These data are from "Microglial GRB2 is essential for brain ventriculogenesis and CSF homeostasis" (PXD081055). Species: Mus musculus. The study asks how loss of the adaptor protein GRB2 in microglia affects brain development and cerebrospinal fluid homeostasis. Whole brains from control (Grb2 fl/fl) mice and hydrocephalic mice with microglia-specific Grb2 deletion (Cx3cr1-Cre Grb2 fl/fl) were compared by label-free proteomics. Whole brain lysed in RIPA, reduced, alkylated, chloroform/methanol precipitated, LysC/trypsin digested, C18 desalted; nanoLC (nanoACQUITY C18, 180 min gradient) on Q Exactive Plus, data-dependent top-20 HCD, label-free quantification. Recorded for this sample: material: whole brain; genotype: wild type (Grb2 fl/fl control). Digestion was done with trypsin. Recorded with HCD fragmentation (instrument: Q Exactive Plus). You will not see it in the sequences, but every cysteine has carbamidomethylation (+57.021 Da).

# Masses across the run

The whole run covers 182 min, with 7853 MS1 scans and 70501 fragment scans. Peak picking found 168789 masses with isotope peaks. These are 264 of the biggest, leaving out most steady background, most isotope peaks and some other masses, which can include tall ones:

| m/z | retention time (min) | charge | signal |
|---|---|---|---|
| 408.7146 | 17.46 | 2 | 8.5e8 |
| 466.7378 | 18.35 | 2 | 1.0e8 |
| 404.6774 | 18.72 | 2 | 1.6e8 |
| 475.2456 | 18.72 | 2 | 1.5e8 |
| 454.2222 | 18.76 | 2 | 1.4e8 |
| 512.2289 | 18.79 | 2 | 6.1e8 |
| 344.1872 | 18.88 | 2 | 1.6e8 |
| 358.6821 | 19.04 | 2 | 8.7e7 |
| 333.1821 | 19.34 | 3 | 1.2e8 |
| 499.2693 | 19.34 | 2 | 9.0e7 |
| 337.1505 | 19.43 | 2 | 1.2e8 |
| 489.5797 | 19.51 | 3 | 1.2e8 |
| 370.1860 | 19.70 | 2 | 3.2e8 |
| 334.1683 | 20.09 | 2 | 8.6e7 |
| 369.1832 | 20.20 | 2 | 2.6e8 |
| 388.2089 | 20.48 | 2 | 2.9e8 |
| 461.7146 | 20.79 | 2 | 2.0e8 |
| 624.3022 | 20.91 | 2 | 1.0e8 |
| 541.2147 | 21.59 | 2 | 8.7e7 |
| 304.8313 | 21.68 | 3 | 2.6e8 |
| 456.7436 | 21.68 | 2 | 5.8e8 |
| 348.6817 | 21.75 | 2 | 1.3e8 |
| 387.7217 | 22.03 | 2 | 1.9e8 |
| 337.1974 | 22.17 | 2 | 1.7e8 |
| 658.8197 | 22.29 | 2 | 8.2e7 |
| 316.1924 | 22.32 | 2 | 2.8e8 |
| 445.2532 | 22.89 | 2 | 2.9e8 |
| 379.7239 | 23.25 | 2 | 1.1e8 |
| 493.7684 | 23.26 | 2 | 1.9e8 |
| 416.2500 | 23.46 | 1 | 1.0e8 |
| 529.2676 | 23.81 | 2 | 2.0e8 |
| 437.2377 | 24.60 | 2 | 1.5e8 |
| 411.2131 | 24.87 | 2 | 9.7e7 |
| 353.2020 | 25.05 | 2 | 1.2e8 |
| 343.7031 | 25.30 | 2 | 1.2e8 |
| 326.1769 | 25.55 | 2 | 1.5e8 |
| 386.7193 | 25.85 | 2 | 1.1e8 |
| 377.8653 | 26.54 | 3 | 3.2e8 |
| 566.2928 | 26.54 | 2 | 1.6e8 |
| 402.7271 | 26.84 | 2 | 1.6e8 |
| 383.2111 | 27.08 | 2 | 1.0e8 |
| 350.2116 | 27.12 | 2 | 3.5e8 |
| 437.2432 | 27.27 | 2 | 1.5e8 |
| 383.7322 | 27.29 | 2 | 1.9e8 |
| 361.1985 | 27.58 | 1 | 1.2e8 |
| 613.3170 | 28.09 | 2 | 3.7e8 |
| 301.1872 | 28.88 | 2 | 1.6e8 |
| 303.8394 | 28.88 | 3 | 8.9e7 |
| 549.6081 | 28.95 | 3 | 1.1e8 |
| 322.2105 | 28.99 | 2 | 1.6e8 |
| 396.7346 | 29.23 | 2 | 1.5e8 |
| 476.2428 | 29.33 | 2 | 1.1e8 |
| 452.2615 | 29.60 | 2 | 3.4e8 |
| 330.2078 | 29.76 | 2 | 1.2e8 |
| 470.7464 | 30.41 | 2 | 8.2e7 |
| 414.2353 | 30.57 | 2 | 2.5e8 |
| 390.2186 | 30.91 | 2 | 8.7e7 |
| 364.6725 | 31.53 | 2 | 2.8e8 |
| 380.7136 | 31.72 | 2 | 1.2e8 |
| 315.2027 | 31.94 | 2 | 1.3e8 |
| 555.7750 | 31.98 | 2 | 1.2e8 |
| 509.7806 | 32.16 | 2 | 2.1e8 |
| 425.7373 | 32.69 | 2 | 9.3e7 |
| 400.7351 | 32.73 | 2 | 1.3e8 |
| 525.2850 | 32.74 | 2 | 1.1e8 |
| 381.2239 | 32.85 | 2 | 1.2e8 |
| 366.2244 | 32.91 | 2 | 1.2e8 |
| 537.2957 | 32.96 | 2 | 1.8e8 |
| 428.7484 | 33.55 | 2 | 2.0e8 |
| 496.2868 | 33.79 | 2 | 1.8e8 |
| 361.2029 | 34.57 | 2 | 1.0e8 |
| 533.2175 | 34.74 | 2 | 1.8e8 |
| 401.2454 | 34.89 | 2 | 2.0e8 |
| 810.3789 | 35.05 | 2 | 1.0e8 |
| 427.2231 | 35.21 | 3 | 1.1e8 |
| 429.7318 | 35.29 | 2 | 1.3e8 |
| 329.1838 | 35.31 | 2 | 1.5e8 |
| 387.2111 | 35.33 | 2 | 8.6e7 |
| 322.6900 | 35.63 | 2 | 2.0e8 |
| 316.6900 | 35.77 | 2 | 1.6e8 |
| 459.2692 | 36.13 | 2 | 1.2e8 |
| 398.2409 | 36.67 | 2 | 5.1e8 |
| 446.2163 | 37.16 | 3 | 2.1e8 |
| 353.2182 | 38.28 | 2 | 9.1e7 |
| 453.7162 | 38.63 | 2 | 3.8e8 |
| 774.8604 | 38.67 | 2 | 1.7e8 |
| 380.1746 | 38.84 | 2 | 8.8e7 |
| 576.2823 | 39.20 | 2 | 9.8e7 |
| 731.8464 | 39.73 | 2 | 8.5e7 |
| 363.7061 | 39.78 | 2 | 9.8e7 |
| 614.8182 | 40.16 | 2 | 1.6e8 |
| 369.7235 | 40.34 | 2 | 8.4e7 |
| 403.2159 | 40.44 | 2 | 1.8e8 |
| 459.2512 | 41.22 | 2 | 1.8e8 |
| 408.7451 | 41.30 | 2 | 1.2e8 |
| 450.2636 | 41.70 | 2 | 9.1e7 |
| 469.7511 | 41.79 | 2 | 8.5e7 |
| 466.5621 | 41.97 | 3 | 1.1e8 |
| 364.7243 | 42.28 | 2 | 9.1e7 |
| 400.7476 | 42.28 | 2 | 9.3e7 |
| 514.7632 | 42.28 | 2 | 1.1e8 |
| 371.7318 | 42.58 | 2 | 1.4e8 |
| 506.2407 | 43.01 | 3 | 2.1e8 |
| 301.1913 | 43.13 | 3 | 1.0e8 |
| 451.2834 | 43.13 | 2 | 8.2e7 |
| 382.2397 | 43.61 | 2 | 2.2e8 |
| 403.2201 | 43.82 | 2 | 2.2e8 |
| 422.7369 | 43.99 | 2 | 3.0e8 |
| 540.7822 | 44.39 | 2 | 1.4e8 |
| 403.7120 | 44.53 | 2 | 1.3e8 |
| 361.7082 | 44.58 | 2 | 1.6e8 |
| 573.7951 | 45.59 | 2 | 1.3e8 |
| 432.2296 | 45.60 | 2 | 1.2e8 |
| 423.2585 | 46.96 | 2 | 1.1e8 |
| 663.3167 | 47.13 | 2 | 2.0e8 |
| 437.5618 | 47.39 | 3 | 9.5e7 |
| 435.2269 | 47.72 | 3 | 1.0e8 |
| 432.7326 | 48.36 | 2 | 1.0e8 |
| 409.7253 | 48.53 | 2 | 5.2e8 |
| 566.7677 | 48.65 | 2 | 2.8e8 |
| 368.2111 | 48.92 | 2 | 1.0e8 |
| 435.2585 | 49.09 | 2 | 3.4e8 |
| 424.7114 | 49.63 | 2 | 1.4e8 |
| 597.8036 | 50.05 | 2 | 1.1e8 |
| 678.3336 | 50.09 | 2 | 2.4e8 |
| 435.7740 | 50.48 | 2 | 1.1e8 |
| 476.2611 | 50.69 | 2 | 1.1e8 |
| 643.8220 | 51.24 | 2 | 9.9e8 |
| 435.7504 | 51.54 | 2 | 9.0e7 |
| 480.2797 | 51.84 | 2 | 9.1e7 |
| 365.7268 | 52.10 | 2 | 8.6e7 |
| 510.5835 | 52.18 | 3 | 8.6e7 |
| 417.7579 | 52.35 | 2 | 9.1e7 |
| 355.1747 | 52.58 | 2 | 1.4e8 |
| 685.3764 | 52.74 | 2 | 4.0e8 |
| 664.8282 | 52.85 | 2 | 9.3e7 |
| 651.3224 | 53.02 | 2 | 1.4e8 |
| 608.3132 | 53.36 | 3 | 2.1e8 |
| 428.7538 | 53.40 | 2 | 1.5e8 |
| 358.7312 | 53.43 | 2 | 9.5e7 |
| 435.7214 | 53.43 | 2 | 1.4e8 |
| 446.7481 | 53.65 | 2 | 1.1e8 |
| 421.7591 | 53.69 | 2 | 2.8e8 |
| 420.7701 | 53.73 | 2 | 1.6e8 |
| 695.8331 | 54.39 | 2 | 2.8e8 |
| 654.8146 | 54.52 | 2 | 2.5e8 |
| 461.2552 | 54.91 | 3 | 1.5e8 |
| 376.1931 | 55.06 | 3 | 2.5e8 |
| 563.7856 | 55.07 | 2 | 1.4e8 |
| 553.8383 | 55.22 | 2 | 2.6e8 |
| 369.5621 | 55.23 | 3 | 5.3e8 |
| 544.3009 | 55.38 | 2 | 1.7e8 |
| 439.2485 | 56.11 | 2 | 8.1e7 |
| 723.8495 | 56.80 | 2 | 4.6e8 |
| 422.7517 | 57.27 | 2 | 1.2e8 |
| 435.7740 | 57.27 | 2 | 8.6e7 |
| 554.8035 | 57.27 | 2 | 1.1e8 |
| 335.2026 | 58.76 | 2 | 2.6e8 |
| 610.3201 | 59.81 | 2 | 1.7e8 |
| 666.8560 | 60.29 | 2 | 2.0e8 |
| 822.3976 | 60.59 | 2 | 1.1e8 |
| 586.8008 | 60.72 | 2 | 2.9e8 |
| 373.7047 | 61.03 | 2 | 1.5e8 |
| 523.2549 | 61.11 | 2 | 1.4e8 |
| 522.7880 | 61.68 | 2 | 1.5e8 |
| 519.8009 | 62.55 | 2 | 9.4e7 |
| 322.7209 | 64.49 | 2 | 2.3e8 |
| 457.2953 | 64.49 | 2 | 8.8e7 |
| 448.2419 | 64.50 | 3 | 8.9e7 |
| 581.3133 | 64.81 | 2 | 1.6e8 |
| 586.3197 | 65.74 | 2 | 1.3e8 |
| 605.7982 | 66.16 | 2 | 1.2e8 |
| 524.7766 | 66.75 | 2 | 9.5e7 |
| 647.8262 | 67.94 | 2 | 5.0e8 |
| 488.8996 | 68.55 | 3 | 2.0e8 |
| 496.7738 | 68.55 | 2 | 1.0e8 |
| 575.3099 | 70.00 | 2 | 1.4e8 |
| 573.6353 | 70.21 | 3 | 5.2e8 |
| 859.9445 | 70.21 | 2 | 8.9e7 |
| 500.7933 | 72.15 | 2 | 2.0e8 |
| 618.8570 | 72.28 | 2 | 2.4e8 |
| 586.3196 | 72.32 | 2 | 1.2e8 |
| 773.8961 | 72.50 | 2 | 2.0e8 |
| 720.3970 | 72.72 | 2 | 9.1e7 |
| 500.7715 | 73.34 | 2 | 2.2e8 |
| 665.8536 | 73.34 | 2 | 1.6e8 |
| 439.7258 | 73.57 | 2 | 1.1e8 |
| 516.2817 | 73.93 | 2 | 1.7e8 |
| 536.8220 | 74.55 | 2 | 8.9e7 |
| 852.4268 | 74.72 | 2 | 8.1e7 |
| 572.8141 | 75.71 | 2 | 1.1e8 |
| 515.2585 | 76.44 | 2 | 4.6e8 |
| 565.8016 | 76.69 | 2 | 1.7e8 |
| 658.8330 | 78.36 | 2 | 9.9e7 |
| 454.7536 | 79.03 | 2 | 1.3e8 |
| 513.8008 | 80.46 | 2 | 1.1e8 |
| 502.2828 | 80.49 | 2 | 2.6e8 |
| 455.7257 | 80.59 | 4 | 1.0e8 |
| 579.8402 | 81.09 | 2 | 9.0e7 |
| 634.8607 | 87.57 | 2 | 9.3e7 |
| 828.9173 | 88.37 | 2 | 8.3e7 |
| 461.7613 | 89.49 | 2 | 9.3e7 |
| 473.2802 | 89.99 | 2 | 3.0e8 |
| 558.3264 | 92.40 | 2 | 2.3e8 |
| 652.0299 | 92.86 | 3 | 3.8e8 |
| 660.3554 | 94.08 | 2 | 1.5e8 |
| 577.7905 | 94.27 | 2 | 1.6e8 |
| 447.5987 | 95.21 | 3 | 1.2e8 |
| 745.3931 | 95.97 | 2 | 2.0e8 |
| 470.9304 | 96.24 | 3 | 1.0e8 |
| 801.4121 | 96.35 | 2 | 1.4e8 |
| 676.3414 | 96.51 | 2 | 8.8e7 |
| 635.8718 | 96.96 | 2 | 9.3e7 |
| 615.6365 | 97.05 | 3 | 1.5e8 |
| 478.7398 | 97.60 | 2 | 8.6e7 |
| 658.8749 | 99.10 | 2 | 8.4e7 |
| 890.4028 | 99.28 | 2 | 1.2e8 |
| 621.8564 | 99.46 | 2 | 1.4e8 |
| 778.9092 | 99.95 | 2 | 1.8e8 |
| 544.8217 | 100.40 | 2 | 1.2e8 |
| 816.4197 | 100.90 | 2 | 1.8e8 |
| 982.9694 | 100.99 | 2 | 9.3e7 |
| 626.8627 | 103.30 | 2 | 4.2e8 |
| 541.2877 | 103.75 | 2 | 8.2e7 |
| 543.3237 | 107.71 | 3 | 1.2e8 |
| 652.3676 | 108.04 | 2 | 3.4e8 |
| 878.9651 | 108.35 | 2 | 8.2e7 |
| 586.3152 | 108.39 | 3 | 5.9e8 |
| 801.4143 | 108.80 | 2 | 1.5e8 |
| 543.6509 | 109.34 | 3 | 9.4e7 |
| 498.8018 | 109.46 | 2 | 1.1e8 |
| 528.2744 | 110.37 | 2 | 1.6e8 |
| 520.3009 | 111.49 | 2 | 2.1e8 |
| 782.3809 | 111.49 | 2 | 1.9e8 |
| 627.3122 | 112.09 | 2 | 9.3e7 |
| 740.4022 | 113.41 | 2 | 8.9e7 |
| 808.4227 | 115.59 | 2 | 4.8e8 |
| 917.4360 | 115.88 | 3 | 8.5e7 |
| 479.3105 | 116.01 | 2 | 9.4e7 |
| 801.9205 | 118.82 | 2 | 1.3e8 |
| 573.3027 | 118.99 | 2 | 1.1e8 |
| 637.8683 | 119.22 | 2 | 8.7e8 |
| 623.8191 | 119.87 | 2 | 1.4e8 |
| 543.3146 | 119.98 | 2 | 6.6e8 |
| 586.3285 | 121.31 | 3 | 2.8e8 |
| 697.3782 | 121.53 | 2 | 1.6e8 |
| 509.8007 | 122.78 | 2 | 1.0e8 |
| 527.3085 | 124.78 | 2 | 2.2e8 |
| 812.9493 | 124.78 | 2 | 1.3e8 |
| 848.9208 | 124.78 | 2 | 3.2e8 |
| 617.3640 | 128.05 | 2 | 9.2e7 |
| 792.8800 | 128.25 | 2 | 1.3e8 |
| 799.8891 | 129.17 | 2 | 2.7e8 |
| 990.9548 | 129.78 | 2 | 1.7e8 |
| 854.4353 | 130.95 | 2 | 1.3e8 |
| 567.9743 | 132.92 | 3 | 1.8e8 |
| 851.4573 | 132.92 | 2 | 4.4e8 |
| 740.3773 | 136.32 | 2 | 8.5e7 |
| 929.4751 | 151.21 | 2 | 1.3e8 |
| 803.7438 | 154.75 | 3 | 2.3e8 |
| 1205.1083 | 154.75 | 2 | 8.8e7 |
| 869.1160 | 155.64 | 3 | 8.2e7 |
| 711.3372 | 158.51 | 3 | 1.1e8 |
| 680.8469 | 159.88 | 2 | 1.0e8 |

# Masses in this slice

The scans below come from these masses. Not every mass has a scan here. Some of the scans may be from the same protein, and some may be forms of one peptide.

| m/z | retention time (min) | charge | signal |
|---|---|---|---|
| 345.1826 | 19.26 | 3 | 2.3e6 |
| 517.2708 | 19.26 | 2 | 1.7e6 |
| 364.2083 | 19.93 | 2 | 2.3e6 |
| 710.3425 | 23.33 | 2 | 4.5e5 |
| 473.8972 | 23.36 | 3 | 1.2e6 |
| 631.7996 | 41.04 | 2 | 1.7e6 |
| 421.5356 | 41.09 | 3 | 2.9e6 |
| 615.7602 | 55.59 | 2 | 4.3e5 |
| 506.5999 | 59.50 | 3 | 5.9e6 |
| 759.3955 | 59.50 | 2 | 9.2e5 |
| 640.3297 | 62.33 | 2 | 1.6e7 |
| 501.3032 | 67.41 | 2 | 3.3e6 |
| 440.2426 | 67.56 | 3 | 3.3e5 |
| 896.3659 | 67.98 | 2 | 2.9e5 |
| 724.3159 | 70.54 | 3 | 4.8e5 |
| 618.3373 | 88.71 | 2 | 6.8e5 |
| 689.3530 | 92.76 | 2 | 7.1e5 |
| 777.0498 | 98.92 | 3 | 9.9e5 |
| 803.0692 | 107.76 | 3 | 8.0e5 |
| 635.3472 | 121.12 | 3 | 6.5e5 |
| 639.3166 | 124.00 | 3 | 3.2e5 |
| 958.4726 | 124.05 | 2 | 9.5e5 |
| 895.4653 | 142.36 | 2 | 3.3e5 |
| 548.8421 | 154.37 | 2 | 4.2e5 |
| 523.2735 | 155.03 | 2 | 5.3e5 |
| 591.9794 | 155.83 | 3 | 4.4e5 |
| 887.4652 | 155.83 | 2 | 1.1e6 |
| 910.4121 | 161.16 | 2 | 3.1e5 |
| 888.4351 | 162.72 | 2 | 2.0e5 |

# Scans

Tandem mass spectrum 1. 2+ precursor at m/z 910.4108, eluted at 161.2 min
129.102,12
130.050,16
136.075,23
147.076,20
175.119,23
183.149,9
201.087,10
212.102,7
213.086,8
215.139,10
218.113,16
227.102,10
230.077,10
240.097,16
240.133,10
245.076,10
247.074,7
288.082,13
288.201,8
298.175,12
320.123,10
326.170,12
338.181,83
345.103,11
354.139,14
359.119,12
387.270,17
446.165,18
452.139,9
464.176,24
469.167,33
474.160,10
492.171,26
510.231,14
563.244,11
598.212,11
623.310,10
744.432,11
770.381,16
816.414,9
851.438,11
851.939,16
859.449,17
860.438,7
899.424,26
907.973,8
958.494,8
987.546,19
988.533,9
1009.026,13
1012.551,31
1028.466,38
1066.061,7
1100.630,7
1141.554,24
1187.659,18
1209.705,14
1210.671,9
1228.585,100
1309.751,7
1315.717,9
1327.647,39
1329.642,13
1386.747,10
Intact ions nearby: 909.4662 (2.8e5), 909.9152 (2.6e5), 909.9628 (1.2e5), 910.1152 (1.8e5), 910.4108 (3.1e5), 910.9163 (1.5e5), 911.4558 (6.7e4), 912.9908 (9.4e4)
Likeliest peptide: no confident match

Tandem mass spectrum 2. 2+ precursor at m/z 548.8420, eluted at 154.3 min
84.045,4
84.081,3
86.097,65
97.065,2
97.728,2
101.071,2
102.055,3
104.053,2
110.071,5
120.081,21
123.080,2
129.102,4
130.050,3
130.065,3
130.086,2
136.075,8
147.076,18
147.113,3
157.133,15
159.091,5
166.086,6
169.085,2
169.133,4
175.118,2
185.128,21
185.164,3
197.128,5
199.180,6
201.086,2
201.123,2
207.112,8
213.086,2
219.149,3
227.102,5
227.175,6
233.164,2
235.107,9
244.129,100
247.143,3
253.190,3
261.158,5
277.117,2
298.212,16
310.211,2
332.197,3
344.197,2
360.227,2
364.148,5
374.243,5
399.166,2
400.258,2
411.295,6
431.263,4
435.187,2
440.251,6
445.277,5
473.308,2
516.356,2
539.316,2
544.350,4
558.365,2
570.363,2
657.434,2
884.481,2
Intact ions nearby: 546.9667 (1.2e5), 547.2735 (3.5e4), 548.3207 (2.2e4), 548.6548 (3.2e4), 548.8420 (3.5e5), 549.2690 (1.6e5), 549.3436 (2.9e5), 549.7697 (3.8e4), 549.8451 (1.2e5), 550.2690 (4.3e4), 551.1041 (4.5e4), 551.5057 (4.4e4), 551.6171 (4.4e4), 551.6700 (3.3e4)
Likeliest peptide: DKVPLLAVNK [secure]
Assigned peaks: 84.081 imm. K-17, 86.097 imm. L/I, 129.102 y1-18, 130.086 y1-17, 147.113 y1, 157.133 LA-28 internal, 169.133 VP-28 internal, 185.128 LA internal, 197.128 VP internal, 199.180 LL-28 internal, 227.102 b2-17, 227.175 LL internal, 244.129 b2, 261.158 y2, 298.212 LLA internal, 360.227 y3, 431.263 y4, 440.251 b4, 544.350 y5, 657.434 y6

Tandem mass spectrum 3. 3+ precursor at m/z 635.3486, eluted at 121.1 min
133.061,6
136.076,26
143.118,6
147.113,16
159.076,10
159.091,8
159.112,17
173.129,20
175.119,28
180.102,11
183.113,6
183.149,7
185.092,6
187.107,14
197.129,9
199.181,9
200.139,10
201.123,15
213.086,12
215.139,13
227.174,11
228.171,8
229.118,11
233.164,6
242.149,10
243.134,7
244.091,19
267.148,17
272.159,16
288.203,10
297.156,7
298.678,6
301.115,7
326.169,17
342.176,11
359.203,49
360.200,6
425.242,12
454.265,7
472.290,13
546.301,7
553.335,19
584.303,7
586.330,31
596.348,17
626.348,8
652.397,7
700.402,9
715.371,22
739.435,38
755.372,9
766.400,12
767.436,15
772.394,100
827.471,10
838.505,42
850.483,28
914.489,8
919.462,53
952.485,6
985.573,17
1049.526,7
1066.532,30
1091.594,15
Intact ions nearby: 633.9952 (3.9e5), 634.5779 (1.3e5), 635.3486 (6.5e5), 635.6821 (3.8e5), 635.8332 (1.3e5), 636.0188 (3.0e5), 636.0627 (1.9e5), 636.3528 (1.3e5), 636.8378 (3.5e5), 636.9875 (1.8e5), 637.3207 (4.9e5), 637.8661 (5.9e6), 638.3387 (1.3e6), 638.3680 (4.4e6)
Likeliest peptide: SVVKPDIVFFGENLPSR [secure]
Assigned peaks: 159.112 a2, 175.119 y1, 185.092 PS internal, 187.107 b2, 201.123 DI-28 internal, 213.086 PD internal, 228.171 VK internal, 229.118 DI internal, 244.091 EN internal, 301.115 GEN internal, 326.169 PDI internal, 342.176 y3-17, 359.203 y3, 425.242 PDIV internal, 454.265 KPDI internal, 472.290 y4, 586.330 y5, 626.348 b6, 715.371 y6, 739.435 b7, 755.372 y7-17, 772.394 y7, 838.505 b8, 919.462 y8, 985.573 b9, 1066.532 y9

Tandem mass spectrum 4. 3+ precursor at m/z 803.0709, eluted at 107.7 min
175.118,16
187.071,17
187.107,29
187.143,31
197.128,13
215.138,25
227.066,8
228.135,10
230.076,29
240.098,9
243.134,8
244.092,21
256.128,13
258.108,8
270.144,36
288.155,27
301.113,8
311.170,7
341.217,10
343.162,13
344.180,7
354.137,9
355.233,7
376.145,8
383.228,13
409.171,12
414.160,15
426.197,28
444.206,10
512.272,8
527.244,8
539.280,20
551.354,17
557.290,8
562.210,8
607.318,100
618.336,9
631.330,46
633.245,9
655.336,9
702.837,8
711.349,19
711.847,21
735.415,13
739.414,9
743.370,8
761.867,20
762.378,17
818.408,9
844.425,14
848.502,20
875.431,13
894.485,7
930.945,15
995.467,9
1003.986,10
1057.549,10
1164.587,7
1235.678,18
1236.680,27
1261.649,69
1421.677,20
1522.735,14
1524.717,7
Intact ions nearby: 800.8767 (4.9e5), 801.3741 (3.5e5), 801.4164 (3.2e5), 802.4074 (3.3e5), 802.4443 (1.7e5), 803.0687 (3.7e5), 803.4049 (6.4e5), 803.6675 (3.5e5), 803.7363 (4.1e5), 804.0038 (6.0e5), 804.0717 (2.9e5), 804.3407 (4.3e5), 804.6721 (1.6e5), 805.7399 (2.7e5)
Likeliest peptide: SVTLEQNLTCPSNDLKPFTSR [secure]
Assigned peaks: 175.118 y1, 187.107 b2, 187.143 TL-28 internal, 197.128 TL-18 internal, 215.138 TL internal, 228.135 NL internal, 230.076 ND internal, 240.098 EQ-18 internal, 243.134 LE internal, 258.108 EQ internal, 270.144 b3-18, 288.155 b3, 343.162 NDL internal, 344.180 TLE internal, 383.228 b4-18, 414.160 PSND internal, 512.272 b5-18, 527.244 PSNDL internal, 539.280 y9^2, 607.318 y5, 631.330 y11^2, 655.336 PSNDLK internal, 702.837 y12-17^2, 711.349 y12^2, 711.847 y12^2 iso1, 735.415 y6, 761.867 y13^2, 818.408 y14^2, 848.502 y7, 875.431 y15^2, 930.945 y16-17^2, 995.467 y17-17^2, 1003.986 y17^2, 1164.587 y10, 1261.649 y11, 1421.677 y12, 1522.735 y13

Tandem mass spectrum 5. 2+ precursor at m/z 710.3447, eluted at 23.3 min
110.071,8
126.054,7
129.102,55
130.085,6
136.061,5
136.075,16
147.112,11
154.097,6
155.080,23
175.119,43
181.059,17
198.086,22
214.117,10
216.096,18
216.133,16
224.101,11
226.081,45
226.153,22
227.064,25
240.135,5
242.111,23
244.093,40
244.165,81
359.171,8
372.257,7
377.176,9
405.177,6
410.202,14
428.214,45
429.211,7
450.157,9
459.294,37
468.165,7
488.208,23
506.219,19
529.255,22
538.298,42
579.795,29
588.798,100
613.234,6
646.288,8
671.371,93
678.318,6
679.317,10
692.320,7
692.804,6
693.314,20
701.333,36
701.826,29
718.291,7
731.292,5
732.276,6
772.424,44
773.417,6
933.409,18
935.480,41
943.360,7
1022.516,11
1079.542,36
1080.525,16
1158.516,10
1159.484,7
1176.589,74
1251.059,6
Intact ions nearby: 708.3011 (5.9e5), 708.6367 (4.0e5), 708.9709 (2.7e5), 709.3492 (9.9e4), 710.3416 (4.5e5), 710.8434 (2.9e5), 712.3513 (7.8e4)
Likeliest peptide: QDPGSYTPDSKPK [secure]
Assigned peaks: 129.102 y1-18, 130.085 y1-17, 136.075 imm. Y, 147.112 y1, 155.080 PG internal, 216.096 a2, 216.133 SK internal, 224.101 PGS-18 internal, 226.081 b2-18, 226.153 y2-18, 227.064 b2-17, 242.111 PGS internal, 244.093 b2, 244.165 y2, 372.257 y3, 405.177 PGSY internal, 428.214 PDSK internal, 459.294 y4, 579.795 y11-18^2, 588.798 y11^2, 671.371 y6, 701.333 prec-18^2, 701.826 prec-17^2, 731.292 b7-18, 732.276 b7-17, 772.424 y7, 935.480 y8, 1022.516 y9, 1079.542 y10, 1158.516 b11-18, 1159.484 b11-17, 1176.589 y11

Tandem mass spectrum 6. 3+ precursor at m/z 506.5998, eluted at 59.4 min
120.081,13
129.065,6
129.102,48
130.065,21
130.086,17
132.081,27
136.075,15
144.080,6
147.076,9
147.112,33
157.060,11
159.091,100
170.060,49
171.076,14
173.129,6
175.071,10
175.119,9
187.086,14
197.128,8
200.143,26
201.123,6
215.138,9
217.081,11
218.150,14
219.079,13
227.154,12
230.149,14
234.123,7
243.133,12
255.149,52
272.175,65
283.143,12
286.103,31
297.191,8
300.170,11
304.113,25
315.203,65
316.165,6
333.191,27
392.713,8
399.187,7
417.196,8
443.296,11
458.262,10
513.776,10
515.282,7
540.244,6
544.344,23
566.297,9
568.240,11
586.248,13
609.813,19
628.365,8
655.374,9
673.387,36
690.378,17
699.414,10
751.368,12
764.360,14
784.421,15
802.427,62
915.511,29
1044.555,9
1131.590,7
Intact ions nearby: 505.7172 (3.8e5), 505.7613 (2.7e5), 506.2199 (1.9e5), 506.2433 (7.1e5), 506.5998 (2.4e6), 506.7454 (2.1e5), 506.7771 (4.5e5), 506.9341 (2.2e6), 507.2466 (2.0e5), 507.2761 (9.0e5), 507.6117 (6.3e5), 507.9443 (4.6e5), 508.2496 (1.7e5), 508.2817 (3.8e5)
Likeliest peptide: WLSSEIEETKPAK [secure]
Assigned peaks: 129.102 y1-18, 130.086 y1-17, 147.076 SS-28 internal, 147.112 y1, 157.060 SS-18 internal, 159.091 imm. W, 175.071 SS internal, 201.123 y2-17, 215.138 EI-28 internal, 217.081 SE internal, 218.150 y2, 230.149 TK internal, 243.133 EI internal, 272.175 a2, 286.103 SSE-18 internal, 297.191 y3-18, 300.170 b2, 304.113 SSE internal, 315.203 y3, 392.713 y7-18^2, 417.196 LSSE internal, 443.296 y4, 458.262 y8^2, 513.776 y9-18^2, 544.344 y5, 566.297 y10^2, 609.813 y11^2, 655.374 y6-18, 673.387 y6, 784.421 y7-18, 802.427 y7, 915.511 y8, 1044.555 y9, 1131.590 y10

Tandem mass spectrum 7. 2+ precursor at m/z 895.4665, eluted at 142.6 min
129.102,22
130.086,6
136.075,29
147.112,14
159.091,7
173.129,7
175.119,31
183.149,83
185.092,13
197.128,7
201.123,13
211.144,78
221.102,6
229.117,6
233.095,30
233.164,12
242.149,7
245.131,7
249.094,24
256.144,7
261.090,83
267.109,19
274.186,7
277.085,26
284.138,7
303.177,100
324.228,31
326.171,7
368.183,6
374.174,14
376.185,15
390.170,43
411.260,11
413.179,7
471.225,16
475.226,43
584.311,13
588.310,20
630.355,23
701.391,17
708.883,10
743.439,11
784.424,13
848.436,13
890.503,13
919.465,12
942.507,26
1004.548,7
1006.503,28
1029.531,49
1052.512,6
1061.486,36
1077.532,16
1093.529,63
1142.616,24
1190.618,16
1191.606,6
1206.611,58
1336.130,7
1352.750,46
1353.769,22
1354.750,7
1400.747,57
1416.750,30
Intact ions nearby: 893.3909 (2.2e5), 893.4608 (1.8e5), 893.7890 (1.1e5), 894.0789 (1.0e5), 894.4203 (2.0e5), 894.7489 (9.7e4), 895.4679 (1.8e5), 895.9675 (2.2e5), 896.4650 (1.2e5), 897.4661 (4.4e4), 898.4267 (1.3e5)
Likeliest peptide: MELPIISSAM[Oxidation]LIGDQR [secure]
Assigned peaks: 173.129 IS-28 internal, 175.119 y1, 183.149 LP-28 internal, 201.123 IS internal, 211.144 LP internal, 233.095 a2, 261.090 b2, 303.177 y2, 324.228 LPI internal, 374.174 b3, 411.260 PIIS internal, 471.225 b4, 475.226 y4, 584.311 b5, 588.310 y5, 701.391 y6, 708.883 y13^2, 784.424 b7, 848.436 y7, 919.465 y8, 1006.503 y9, 1029.531 y10-64, 1093.529 y10, 1142.616 y11-64, 1206.611 y11, 1352.750 y13-64, 1416.750 y13

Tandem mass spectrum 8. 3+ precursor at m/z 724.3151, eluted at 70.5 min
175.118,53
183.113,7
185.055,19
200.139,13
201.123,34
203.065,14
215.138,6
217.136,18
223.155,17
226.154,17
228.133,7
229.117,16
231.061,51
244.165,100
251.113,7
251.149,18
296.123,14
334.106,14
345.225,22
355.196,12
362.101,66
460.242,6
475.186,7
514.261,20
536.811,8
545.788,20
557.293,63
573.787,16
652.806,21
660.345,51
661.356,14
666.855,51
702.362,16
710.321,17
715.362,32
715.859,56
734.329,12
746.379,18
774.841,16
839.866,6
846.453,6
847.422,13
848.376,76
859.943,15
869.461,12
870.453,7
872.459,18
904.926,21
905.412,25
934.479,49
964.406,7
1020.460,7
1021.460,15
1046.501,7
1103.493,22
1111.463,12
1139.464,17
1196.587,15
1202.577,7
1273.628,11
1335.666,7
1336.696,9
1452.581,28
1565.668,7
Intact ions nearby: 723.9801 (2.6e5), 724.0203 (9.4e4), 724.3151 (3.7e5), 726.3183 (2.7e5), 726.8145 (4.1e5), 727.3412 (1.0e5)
Likeliest peptide: unknown

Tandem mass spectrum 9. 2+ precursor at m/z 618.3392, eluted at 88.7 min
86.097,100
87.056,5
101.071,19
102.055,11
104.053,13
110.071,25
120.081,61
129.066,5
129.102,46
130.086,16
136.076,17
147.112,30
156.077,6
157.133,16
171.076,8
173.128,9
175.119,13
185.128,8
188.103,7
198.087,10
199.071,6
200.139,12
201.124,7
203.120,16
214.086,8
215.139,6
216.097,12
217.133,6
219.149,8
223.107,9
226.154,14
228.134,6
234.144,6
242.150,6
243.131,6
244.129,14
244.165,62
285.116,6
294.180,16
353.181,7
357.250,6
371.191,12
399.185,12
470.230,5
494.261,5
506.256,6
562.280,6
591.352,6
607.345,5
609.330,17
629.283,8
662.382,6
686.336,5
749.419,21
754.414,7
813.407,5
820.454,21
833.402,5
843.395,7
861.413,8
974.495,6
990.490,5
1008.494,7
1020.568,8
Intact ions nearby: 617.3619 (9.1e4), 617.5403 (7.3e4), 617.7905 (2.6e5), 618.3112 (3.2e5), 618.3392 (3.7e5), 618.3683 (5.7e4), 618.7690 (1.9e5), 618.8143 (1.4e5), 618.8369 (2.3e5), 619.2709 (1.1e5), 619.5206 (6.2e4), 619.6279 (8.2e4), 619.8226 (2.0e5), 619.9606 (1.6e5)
Likeliest peptide: QSSLASASFLPK [probable]
Assigned peaks: 86.097 imm. L/I, 101.071 a1, 120.081 imm. F, 129.102 y1-18, 130.086 y1-17, 147.112 y1, 157.133 LA-28 internal, 173.128 SL-28 internal, 185.128 LA internal, 188.103 a2, 198.087 b2-18, 199.071 b2-17, 201.124 SL internal, 216.097 b2, 226.154 y2-18, 244.165 y2, 285.116 b3-18, 357.250 y3, 399.185 b4-17, 470.230 b5-17, 591.352 y5, 609.330 prec-18^2, 662.382 y6, 749.419 y7, 820.454 y8, 861.413 b9-18, 974.495 b10-18, 1020.568 y10

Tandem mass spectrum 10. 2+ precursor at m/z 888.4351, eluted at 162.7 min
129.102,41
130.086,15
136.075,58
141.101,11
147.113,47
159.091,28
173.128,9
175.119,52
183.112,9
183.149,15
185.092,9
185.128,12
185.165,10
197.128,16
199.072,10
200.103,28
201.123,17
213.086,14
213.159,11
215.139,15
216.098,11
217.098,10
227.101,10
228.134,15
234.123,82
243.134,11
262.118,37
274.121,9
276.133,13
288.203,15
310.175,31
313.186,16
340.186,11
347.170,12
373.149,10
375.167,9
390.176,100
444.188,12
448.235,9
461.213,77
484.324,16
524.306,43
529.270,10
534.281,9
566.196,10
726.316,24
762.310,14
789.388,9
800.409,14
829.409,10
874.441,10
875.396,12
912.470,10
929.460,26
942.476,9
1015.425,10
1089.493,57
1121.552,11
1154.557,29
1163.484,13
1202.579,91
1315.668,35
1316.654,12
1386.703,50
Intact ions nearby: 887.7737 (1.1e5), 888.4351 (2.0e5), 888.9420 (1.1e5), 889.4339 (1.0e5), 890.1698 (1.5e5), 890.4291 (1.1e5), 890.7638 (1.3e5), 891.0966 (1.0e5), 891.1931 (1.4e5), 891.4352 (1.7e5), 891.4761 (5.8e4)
Likeliest peptide: NFQAILCEFETLYK [secure]
Assigned peaks: 129.102 y1-18, 130.086 y1-17, 136.075 imm. Y, 147.113 y1, 185.128 AI internal, 197.128 TL-18 internal, 200.103 QA internal, 215.139 TL internal, 234.123 a2, 262.118 b2, 274.121 LC internal, 276.133 FQ internal, 310.175 y2, 313.186 QAI internal, 347.170 FQA internal, 373.149 b3-17, 390.176 b3, 444.188 b4-17, 461.213 b4, 524.306 y4, 800.409 y6, 829.409 b7-18, 929.460 y7, 1089.493 y8, 1202.579 y9, 1315.668 y10, 1386.703 y11

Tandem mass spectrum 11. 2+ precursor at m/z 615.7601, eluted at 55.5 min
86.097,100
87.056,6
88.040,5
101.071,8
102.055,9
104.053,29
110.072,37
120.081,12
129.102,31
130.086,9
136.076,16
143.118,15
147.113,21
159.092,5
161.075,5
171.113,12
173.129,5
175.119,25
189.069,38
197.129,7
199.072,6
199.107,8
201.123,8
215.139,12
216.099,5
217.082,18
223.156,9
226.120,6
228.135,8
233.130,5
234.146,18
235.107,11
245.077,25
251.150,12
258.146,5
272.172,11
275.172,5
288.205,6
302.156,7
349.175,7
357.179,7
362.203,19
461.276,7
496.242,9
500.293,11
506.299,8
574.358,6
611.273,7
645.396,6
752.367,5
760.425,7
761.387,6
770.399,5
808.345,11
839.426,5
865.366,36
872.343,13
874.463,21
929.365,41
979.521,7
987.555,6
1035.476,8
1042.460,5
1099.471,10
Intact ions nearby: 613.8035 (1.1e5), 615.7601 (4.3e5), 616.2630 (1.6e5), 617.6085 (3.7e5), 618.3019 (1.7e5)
Likeliest peptide: MGLGGGM[Oxidation]DFDSK [secure]
Assigned peaks: 86.097 imm. L/I, 88.040 imm. D, 104.053 imm. M, 120.081 imm. F, 129.102 y1-18, 130.086 y1-17, 147.113 y1, 161.075 a2, 189.069 b2, 228.135 GLG internal, 234.146 y2, 302.156 b3, 349.175 y3, 496.242 y4, 611.273 y5, 808.345 y8-64, 872.343 y8, 929.365 y9, 1035.476 y11-64, 1042.460 y10, 1099.471 y11

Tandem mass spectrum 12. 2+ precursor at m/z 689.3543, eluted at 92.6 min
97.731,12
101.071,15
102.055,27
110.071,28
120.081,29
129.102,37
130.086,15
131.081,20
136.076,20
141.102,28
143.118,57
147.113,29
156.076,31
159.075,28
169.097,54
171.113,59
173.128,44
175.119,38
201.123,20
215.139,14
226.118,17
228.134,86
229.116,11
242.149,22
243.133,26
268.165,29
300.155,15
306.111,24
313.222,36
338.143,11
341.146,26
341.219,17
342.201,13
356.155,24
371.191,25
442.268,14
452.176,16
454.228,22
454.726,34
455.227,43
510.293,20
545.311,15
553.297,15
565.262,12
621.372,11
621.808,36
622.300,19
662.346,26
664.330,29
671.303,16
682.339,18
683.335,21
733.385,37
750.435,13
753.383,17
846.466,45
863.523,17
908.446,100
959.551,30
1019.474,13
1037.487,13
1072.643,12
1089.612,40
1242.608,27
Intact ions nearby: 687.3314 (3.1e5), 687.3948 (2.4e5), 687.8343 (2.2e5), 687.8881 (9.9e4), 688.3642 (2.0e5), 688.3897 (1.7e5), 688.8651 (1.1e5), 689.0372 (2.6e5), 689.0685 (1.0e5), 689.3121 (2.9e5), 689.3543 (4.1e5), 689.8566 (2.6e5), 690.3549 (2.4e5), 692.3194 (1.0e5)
Likeliest peptide: VAGLEPQDLVEAH [secure]
Assigned peaks: 101.071 imm. Q, 102.055 imm. E, 110.071 imm. H, 143.118 a2, 156.076 y1, 171.113 b2, 228.134 b3, 242.149 AGL internal, 300.155 GLE internal, 313.222 a4, 338.143 y3-18, 341.146 PQD internal, 341.219 b4, 342.201 LVE internal, 356.155 y3, 371.191 AGLE internal, 454.228 PQDL internal, 454.726 y8^2, 455.227 y4, 553.297 PQDLV internal, 682.339 PQDLVE internal, 683.335 y6, 908.446 y8, 1019.474 y9-18, 1037.487 y9

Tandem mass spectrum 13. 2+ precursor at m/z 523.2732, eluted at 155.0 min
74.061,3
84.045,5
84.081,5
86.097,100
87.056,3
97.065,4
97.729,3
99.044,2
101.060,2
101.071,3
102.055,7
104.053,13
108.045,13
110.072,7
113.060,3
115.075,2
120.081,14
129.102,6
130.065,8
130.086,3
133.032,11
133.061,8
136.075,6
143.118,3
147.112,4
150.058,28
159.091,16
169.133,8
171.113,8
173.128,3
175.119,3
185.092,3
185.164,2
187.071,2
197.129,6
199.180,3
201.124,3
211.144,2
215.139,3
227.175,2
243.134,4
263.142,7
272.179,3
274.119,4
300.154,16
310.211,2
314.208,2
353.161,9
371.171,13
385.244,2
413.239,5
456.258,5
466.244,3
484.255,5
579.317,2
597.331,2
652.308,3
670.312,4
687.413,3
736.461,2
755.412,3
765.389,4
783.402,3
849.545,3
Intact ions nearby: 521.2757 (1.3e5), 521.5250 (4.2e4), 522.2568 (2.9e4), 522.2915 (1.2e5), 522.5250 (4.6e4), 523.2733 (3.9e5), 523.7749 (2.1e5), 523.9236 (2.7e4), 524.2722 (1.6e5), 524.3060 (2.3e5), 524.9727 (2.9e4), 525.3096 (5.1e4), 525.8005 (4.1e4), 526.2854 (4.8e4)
Likeliest peptide: LGELPSWIM [secure]
Assigned peaks: 84.045 imm. E-18, 86.097 imm. L/I, 102.055 imm. E, 104.053 imm. M, 143.118 a2, 150.058 y1, 159.091 imm. W, 171.113 b2, 185.092 PS internal, 187.071 GE internal, 211.144 LP internal, 215.139 EL-28 internal, 243.134 EL internal, 263.142 y2, 274.119 SW internal, 300.154 b3, 353.161 PSW-18 internal, 371.171 PSW internal, 385.244 a4, 413.239 b4, 484.255 LPSW internal, 579.317 b6-18, 755.412 a7, 765.389 b7-18, 783.402 b7

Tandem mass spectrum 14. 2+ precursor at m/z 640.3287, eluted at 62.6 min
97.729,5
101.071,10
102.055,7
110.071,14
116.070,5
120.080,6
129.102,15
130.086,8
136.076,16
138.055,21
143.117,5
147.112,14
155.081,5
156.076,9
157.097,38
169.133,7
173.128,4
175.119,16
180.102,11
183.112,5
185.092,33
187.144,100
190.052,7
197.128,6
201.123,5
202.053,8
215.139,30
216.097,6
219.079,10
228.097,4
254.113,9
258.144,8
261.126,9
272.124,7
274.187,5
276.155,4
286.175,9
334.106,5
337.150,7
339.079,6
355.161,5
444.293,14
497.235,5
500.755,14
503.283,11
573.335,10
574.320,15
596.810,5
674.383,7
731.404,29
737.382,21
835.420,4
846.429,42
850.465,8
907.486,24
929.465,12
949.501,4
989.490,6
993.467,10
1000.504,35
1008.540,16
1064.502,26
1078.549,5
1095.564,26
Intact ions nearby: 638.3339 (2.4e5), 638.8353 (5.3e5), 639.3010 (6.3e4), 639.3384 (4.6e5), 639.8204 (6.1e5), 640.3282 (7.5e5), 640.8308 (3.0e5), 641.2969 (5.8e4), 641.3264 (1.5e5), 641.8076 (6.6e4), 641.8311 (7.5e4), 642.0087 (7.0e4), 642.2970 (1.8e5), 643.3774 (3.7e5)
Likeliest peptide: SPSTGLYANLEK [secure]
Assigned peaks: 102.055 imm. E, 129.102 y1-18, 130.086 y1-17, 136.076 imm. Y, 147.112 y1, 157.097 a2, 185.092 b2, 254.113 b3-18, 258.144 y2-18, 272.124 b3, 276.155 y2, 355.161 b4-18, 503.283 y4, 574.320 y5, 596.810 y11^2, 737.382 y6, 850.465 y7, 907.486 y8, 1008.540 y9, 1078.549 y10-17, 1095.564 y10

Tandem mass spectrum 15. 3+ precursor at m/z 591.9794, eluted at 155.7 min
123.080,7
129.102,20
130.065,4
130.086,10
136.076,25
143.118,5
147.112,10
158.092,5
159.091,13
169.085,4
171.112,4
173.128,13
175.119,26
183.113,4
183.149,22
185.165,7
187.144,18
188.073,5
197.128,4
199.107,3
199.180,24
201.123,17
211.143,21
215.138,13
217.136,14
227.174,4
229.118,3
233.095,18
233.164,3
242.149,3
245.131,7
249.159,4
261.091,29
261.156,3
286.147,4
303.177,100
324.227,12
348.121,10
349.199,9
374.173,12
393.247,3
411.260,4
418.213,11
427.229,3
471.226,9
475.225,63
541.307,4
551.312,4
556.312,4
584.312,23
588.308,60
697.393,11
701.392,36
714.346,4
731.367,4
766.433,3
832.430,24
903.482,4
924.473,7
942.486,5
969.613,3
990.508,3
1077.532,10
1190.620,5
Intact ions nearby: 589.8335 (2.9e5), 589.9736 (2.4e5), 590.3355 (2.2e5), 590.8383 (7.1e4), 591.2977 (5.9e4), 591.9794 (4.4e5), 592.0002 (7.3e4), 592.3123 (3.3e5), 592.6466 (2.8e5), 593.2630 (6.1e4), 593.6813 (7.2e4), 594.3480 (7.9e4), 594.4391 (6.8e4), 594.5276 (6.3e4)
Against scan 7, this peptide measures about 16.00 Da lighter. Recurring here: that scan's b3, b4, b5, y1, y2, y4, y5 and y6. Shifted by that mass: that scan's y7 to 832.430, y9 to 990.508, y10 to 1077.532, y11 to 1190.620.
Likeliest peptide: MELPIISSAMLIGDQR [secure]
Assigned peaks: 143.118 IG-28 internal, 158.092 y1-17, 171.112 IG internal, 173.128 IS-28 internal, 175.119 y1, 183.113 IS-18 internal, 183.149 LP-28 internal, 199.180 II-28 internal, 201.123 IS internal, 211.143 LP internal, 217.136 ML-28 internal, 227.174 II internal, 233.095 a2, 245.131 ML internal, 261.091 b2, 286.147 y2-17, 303.177 y2, 324.227 LPI internal, 374.173 b3, 411.260 PIIS internal, 471.226 b4, 475.225 y4, 556.312 a5, 584.312 b5, 588.308 y5, 697.393 b6, 701.392 y6, 832.430 y7, 942.486 b9, 990.508 y9, 1077.532 y10, 1190.620 y11

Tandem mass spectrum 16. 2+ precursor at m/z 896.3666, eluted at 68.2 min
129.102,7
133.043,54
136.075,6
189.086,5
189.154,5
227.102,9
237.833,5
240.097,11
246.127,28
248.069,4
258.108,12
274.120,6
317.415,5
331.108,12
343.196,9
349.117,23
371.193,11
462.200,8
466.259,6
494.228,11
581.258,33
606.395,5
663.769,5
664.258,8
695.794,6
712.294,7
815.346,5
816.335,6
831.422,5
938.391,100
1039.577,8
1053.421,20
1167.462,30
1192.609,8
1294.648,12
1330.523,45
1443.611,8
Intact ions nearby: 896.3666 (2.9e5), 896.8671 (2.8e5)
Likeliest peptide: TSCLYNDPEMSSMEK [secure]
Assigned peaks: 129.102 y1-18, 133.043 imm. C(cam), 136.075 imm. Y, 189.086 b2, 227.102 PE internal, 246.127 CL-28 internal, 248.069 SC internal, 274.120 CL internal, 331.108 b3-18, 349.117 b3, 462.200 b4, 494.228 y4, 581.258 y5, 712.294 y6, 938.391 y8, 1053.421 y9, 1167.462 y10, 1330.523 y11, 1443.611 y12

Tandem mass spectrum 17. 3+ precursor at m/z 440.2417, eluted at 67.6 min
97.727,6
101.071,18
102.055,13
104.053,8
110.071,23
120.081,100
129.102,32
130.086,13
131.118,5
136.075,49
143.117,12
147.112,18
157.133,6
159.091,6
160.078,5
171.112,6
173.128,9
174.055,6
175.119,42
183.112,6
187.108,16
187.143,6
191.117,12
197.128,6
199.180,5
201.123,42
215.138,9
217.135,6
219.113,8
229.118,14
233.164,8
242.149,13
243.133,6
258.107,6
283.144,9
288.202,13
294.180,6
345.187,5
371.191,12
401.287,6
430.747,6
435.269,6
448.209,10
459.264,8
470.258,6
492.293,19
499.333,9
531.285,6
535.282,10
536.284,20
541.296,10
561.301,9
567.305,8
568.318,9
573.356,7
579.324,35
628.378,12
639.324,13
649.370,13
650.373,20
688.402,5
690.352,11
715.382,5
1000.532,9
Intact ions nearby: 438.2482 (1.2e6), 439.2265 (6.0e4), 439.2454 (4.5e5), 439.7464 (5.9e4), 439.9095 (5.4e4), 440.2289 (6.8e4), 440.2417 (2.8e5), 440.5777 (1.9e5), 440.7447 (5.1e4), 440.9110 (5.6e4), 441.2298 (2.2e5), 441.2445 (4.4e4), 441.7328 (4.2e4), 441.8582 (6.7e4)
Likeliest peptide: IQEVAAQSGFIR [secure]
Assigned peaks: 101.071 imm. Q, 102.055 imm. E, 120.081 imm. F, 175.119 y1, 242.149 b2, 288.202 y2, 345.187 y6-18^2, 371.191 b3, 435.269 y3, 470.258 b4, 492.293 y4, 541.296 b5, 579.324 y5, 690.352 y6-17

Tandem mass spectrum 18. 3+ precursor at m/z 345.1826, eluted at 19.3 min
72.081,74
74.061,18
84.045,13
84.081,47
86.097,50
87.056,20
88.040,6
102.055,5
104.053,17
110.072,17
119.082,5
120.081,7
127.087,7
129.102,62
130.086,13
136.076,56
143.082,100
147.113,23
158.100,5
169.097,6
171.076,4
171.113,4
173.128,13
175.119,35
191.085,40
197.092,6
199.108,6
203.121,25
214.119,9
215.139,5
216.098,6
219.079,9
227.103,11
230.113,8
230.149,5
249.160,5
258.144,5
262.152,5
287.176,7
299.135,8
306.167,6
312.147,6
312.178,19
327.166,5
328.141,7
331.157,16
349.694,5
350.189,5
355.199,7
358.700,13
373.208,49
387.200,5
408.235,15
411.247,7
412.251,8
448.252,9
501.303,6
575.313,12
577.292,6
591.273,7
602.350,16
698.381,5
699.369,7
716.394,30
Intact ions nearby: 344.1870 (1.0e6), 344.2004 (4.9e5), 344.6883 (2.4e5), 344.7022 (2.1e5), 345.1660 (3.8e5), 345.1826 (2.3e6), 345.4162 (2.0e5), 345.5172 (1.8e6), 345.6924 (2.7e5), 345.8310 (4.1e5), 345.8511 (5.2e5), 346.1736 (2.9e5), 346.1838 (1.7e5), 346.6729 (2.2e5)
Likeliest peptide: SMVNTKPEK [secure]
Assigned peaks: 72.081 imm. V, 74.061 y1^2, 84.045 imm. E-18, 84.081 imm. K-17, 87.056 imm. N, 102.055 imm. E, 104.053 imm. M, 129.102 y1-18, 130.086 y1-17, 147.113 y1, 191.085 a2, 219.079 b2, 258.144 y2-18, 349.694 y6-18^2, 350.189 y6-17^2, 355.199 y3-18, 358.700 y6^2, 373.208 y3, 408.235 y7^2, 501.303 y4, 602.350 y5, 698.381 y6-18, 699.369 y6-17, 716.394 y6

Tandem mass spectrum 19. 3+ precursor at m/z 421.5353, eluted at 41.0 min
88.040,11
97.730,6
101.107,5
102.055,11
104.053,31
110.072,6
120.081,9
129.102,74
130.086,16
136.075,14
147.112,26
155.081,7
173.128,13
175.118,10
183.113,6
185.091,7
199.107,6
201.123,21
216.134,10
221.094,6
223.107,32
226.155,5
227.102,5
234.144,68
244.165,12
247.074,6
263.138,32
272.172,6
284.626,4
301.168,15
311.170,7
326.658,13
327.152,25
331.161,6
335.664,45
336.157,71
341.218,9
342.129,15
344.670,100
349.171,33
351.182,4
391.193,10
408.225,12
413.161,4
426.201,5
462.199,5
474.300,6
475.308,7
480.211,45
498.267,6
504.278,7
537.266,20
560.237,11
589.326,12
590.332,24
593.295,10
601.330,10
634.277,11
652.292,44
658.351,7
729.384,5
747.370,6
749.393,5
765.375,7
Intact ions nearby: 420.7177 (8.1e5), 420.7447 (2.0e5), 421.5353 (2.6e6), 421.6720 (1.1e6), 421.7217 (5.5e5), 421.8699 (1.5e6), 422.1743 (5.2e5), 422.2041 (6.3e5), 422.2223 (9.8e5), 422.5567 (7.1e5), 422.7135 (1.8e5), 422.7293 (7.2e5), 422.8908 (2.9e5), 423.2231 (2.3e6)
Likeliest peptide: EAKPEDLMDSK [probable] or EAKPDELMDSK [outside chance]
The fragments do not clearly separate these candidates.
Assigned peaks (first sequence): 88.040 imm. D, 101.107 imm. K, 102.055 a1, 104.053 imm. M, 129.102 y1-18, 130.086 y1-17, 147.112 y1, 216.134 y2-18, 234.144 y2, 311.170 b3-18, 331.161 y3-18, 342.129 PED internal, 349.171 y3, 408.225 b4-18, 462.199 y4-18, 480.211 y4, 537.266 b5-18, 593.295 y5, 652.292 b6-18, 765.375 b7-18

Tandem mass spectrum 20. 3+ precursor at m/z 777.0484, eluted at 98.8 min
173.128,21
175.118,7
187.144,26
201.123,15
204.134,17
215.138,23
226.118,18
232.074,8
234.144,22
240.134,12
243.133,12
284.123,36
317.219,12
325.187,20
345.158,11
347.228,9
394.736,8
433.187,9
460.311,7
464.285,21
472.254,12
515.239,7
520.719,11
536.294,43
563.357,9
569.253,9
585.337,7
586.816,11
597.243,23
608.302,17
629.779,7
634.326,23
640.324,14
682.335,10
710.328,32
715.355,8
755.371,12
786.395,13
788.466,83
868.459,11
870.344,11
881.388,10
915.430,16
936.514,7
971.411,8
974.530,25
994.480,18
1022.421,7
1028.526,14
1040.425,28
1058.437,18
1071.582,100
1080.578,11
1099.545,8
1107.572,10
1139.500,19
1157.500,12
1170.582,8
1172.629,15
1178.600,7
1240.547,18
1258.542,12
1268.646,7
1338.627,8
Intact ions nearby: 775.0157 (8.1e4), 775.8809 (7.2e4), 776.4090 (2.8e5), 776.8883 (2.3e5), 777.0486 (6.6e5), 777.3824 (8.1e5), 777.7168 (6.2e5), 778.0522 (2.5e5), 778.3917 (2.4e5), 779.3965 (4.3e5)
Likeliest peptide: IEGCHICTSVTPGEPQVFLGK [secure]
Assigned peaks: 173.128 VT-28 internal, 201.123 VT internal, 204.134 y2, 215.138 a2, 226.118 PQ internal, 243.133 b2, 284.123 PGE internal, 317.219 y3, 325.187 PQV internal, 394.736 y7^2, 464.285 y4, 472.254 PQVF internal, 520.719 b9-18^2, 536.294 y10^2, 563.357 y5, 569.253 a5, 585.337 PQVFL internal, 586.816 y11^2, 597.243 b5, 608.302 PGEPQV internal, 629.779 b11^2, 682.335 a6, 710.328 b6, 788.466 y7, 971.411 b8, 974.530 y9, 1040.425 b9-18, 1058.437 b9, 1071.582 y10, 1139.500 b10-18, 1157.500 b10, 1172.629 y11, 1240.547 b11-18, 1258.542 b11

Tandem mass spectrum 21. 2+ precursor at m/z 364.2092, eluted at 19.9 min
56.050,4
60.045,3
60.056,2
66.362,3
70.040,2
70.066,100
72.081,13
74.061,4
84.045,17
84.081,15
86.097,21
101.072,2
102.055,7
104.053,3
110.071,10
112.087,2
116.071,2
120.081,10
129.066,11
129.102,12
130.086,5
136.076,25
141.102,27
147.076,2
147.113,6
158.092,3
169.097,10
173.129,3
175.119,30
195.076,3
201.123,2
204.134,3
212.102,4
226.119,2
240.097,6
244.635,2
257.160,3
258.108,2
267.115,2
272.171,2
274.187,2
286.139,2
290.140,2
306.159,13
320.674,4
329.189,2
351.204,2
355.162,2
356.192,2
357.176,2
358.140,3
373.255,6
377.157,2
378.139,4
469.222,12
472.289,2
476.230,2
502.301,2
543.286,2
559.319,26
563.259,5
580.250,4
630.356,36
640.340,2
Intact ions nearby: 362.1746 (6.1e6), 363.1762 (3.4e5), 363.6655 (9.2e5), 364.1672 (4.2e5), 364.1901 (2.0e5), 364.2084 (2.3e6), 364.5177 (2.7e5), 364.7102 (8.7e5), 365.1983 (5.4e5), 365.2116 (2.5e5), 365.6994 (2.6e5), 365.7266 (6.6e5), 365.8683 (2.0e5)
Likeliest peptide: PAGEVVR [secure]
Assigned peaks: 70.066 imm. P, 72.081 imm. V, 84.045 imm. E-18, 101.072 AG-28 internal, 102.055 imm. E, 112.087 imm. R-17, 129.066 AG internal, 141.102 a2, 158.092 y1-17, 169.097 b2, 175.119 y1, 226.119 b3, 240.097 AGE-18 internal, 257.160 y2-17, 258.108 AGE internal, 274.187 y2, 286.139 GEV internal, 355.162 b4, 357.176 AGEV internal, 373.255 y3, 502.301 y4, 559.319 y5, 630.356 y6

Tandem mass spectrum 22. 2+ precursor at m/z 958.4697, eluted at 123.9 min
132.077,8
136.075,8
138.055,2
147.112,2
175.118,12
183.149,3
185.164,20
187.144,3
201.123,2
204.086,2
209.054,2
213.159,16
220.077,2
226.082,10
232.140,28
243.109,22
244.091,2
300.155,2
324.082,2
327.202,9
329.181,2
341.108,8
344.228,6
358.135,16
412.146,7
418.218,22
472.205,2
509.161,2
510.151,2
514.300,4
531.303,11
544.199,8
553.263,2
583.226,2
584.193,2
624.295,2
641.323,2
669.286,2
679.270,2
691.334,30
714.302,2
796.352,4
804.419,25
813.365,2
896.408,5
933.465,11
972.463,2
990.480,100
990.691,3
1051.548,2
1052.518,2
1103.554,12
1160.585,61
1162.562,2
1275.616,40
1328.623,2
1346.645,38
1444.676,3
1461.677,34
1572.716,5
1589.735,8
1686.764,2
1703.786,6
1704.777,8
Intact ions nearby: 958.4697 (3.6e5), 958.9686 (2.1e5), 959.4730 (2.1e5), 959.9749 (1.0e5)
Likeliest peptide: LVNQDADGIGEICLWGR [secure]
Assigned peaks: 175.118 y1, 185.164 a2, 213.159 b2, 232.140 y2, 243.109 NQ internal, 244.091 QD internal, 300.155 IGE internal, 327.202 b3, 358.135 NQD internal, 418.218 y3, 531.303 y4, 553.263 b5-17, 624.295 b6-17, 641.323 b6, 691.334 y5, 796.352 b8-17, 804.419 y6, 813.365 b8, 933.465 y7, 972.463 y8-18, 990.480 y8, 1160.585 y10, 1275.616 y11, 1346.645 y12, 1461.677 y13, 1572.716 y14-17, 1589.735 y14, 1686.764 y15-17, 1703.786 y15, 1704.777 y15 iso1

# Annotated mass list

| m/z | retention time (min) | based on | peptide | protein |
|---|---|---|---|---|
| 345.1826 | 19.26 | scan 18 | SMVNTKPEK | Cdc37 |
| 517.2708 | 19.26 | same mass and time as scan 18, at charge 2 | SMVNTKPEK | Cdc37 |
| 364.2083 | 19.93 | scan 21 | PAGEVVR | Mlc1 |
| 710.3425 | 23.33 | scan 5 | QDPGSYTPDSKPK | Mlc1 |
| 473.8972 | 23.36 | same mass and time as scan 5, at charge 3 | QDPGSYTPDSKPK | Mlc1 |
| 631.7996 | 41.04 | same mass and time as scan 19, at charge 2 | EAKPEDLMDSK | Vapb |
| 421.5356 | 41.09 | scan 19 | EAKPEDLMDSK | Vapb |
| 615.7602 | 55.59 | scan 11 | MGLGGGM[Oxidation]DFDSK | Sirt2 |
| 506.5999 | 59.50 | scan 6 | WLSSEIEETKPAK | Ndufa9 |
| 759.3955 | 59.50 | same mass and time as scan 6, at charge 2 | WLSSEIEETKPAK | Ndufa9 |
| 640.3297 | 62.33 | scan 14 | SPSTGLYANLEK | Sirt2 |
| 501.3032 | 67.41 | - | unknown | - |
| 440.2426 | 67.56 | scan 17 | IQEVAAQSGFIR | Acsbg1 |
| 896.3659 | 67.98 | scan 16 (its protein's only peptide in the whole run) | TSCLYNDPEMSSMEK | Prune2 (rests on one peptide) |
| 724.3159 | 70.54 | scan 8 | unknown | - |
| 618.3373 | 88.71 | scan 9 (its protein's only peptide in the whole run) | QSSLASASFLPK | Wdr45b (rests on one peptide) |
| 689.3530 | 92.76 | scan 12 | VAGLEPQDLVEAH | Sirt2 |
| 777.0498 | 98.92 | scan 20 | IEGCHICTSVTPGEPQVFLGK | Kif21a |
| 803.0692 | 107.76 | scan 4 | SVTLEQNLTCPSNDLKPFTSR | Acsbg1 |
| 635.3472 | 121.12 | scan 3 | SVVKPDIVFFGENLPSR | Sirt2 |
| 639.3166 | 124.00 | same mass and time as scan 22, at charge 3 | LVNQDADGIGEICLWGR | Acsbg1 |
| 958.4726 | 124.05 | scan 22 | LVNQDADGIGEICLWGR | Acsbg1 |
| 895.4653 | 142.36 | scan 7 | MELPIISSAM[Oxidation]LIGDQR | Acsbg1 |
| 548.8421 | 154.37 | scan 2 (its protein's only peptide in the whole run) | DKVPLLAVNK | Abca17 (rests on one peptide) |
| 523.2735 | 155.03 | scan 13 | LGELPSWIM | Atp5mf |
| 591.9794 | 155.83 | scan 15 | MELPIISSAMLIGDQR | Acsbg1 |
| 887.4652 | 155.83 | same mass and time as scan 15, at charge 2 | MELPIISSAMLIGDQR | Acsbg1 |
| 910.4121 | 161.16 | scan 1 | unknown | - |
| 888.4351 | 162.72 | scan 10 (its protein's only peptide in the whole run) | NFQAILCEFETLYK | Asphd2 (rests on one peptide) |

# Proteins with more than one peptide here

- Scans 3, 11, 12 and 14: 4 peptides of NAD-dependent protein deacetylase sirtuin-2 (Sirt2, Q8VDQ8). These scans cover residues 98-109, 175-187, 226-242 and 301-312 of its 389 residues.
- Scans 4, 7, 15, 17 and 22: 4 peptides of Long-chain-fatty-acid--CoA ligase ACSBG1 (Acsbg1, Q99PU5). These scans cover residues 383-394, 403-423, 504-520 and 586-601 of its 721 residues.
- Scans 5 and 21: 2 peptides of Membrane protein MLC1 (Mlc1, Q8VHK5). These scans cover residues 29-41 and 355-361 of its 382 residues.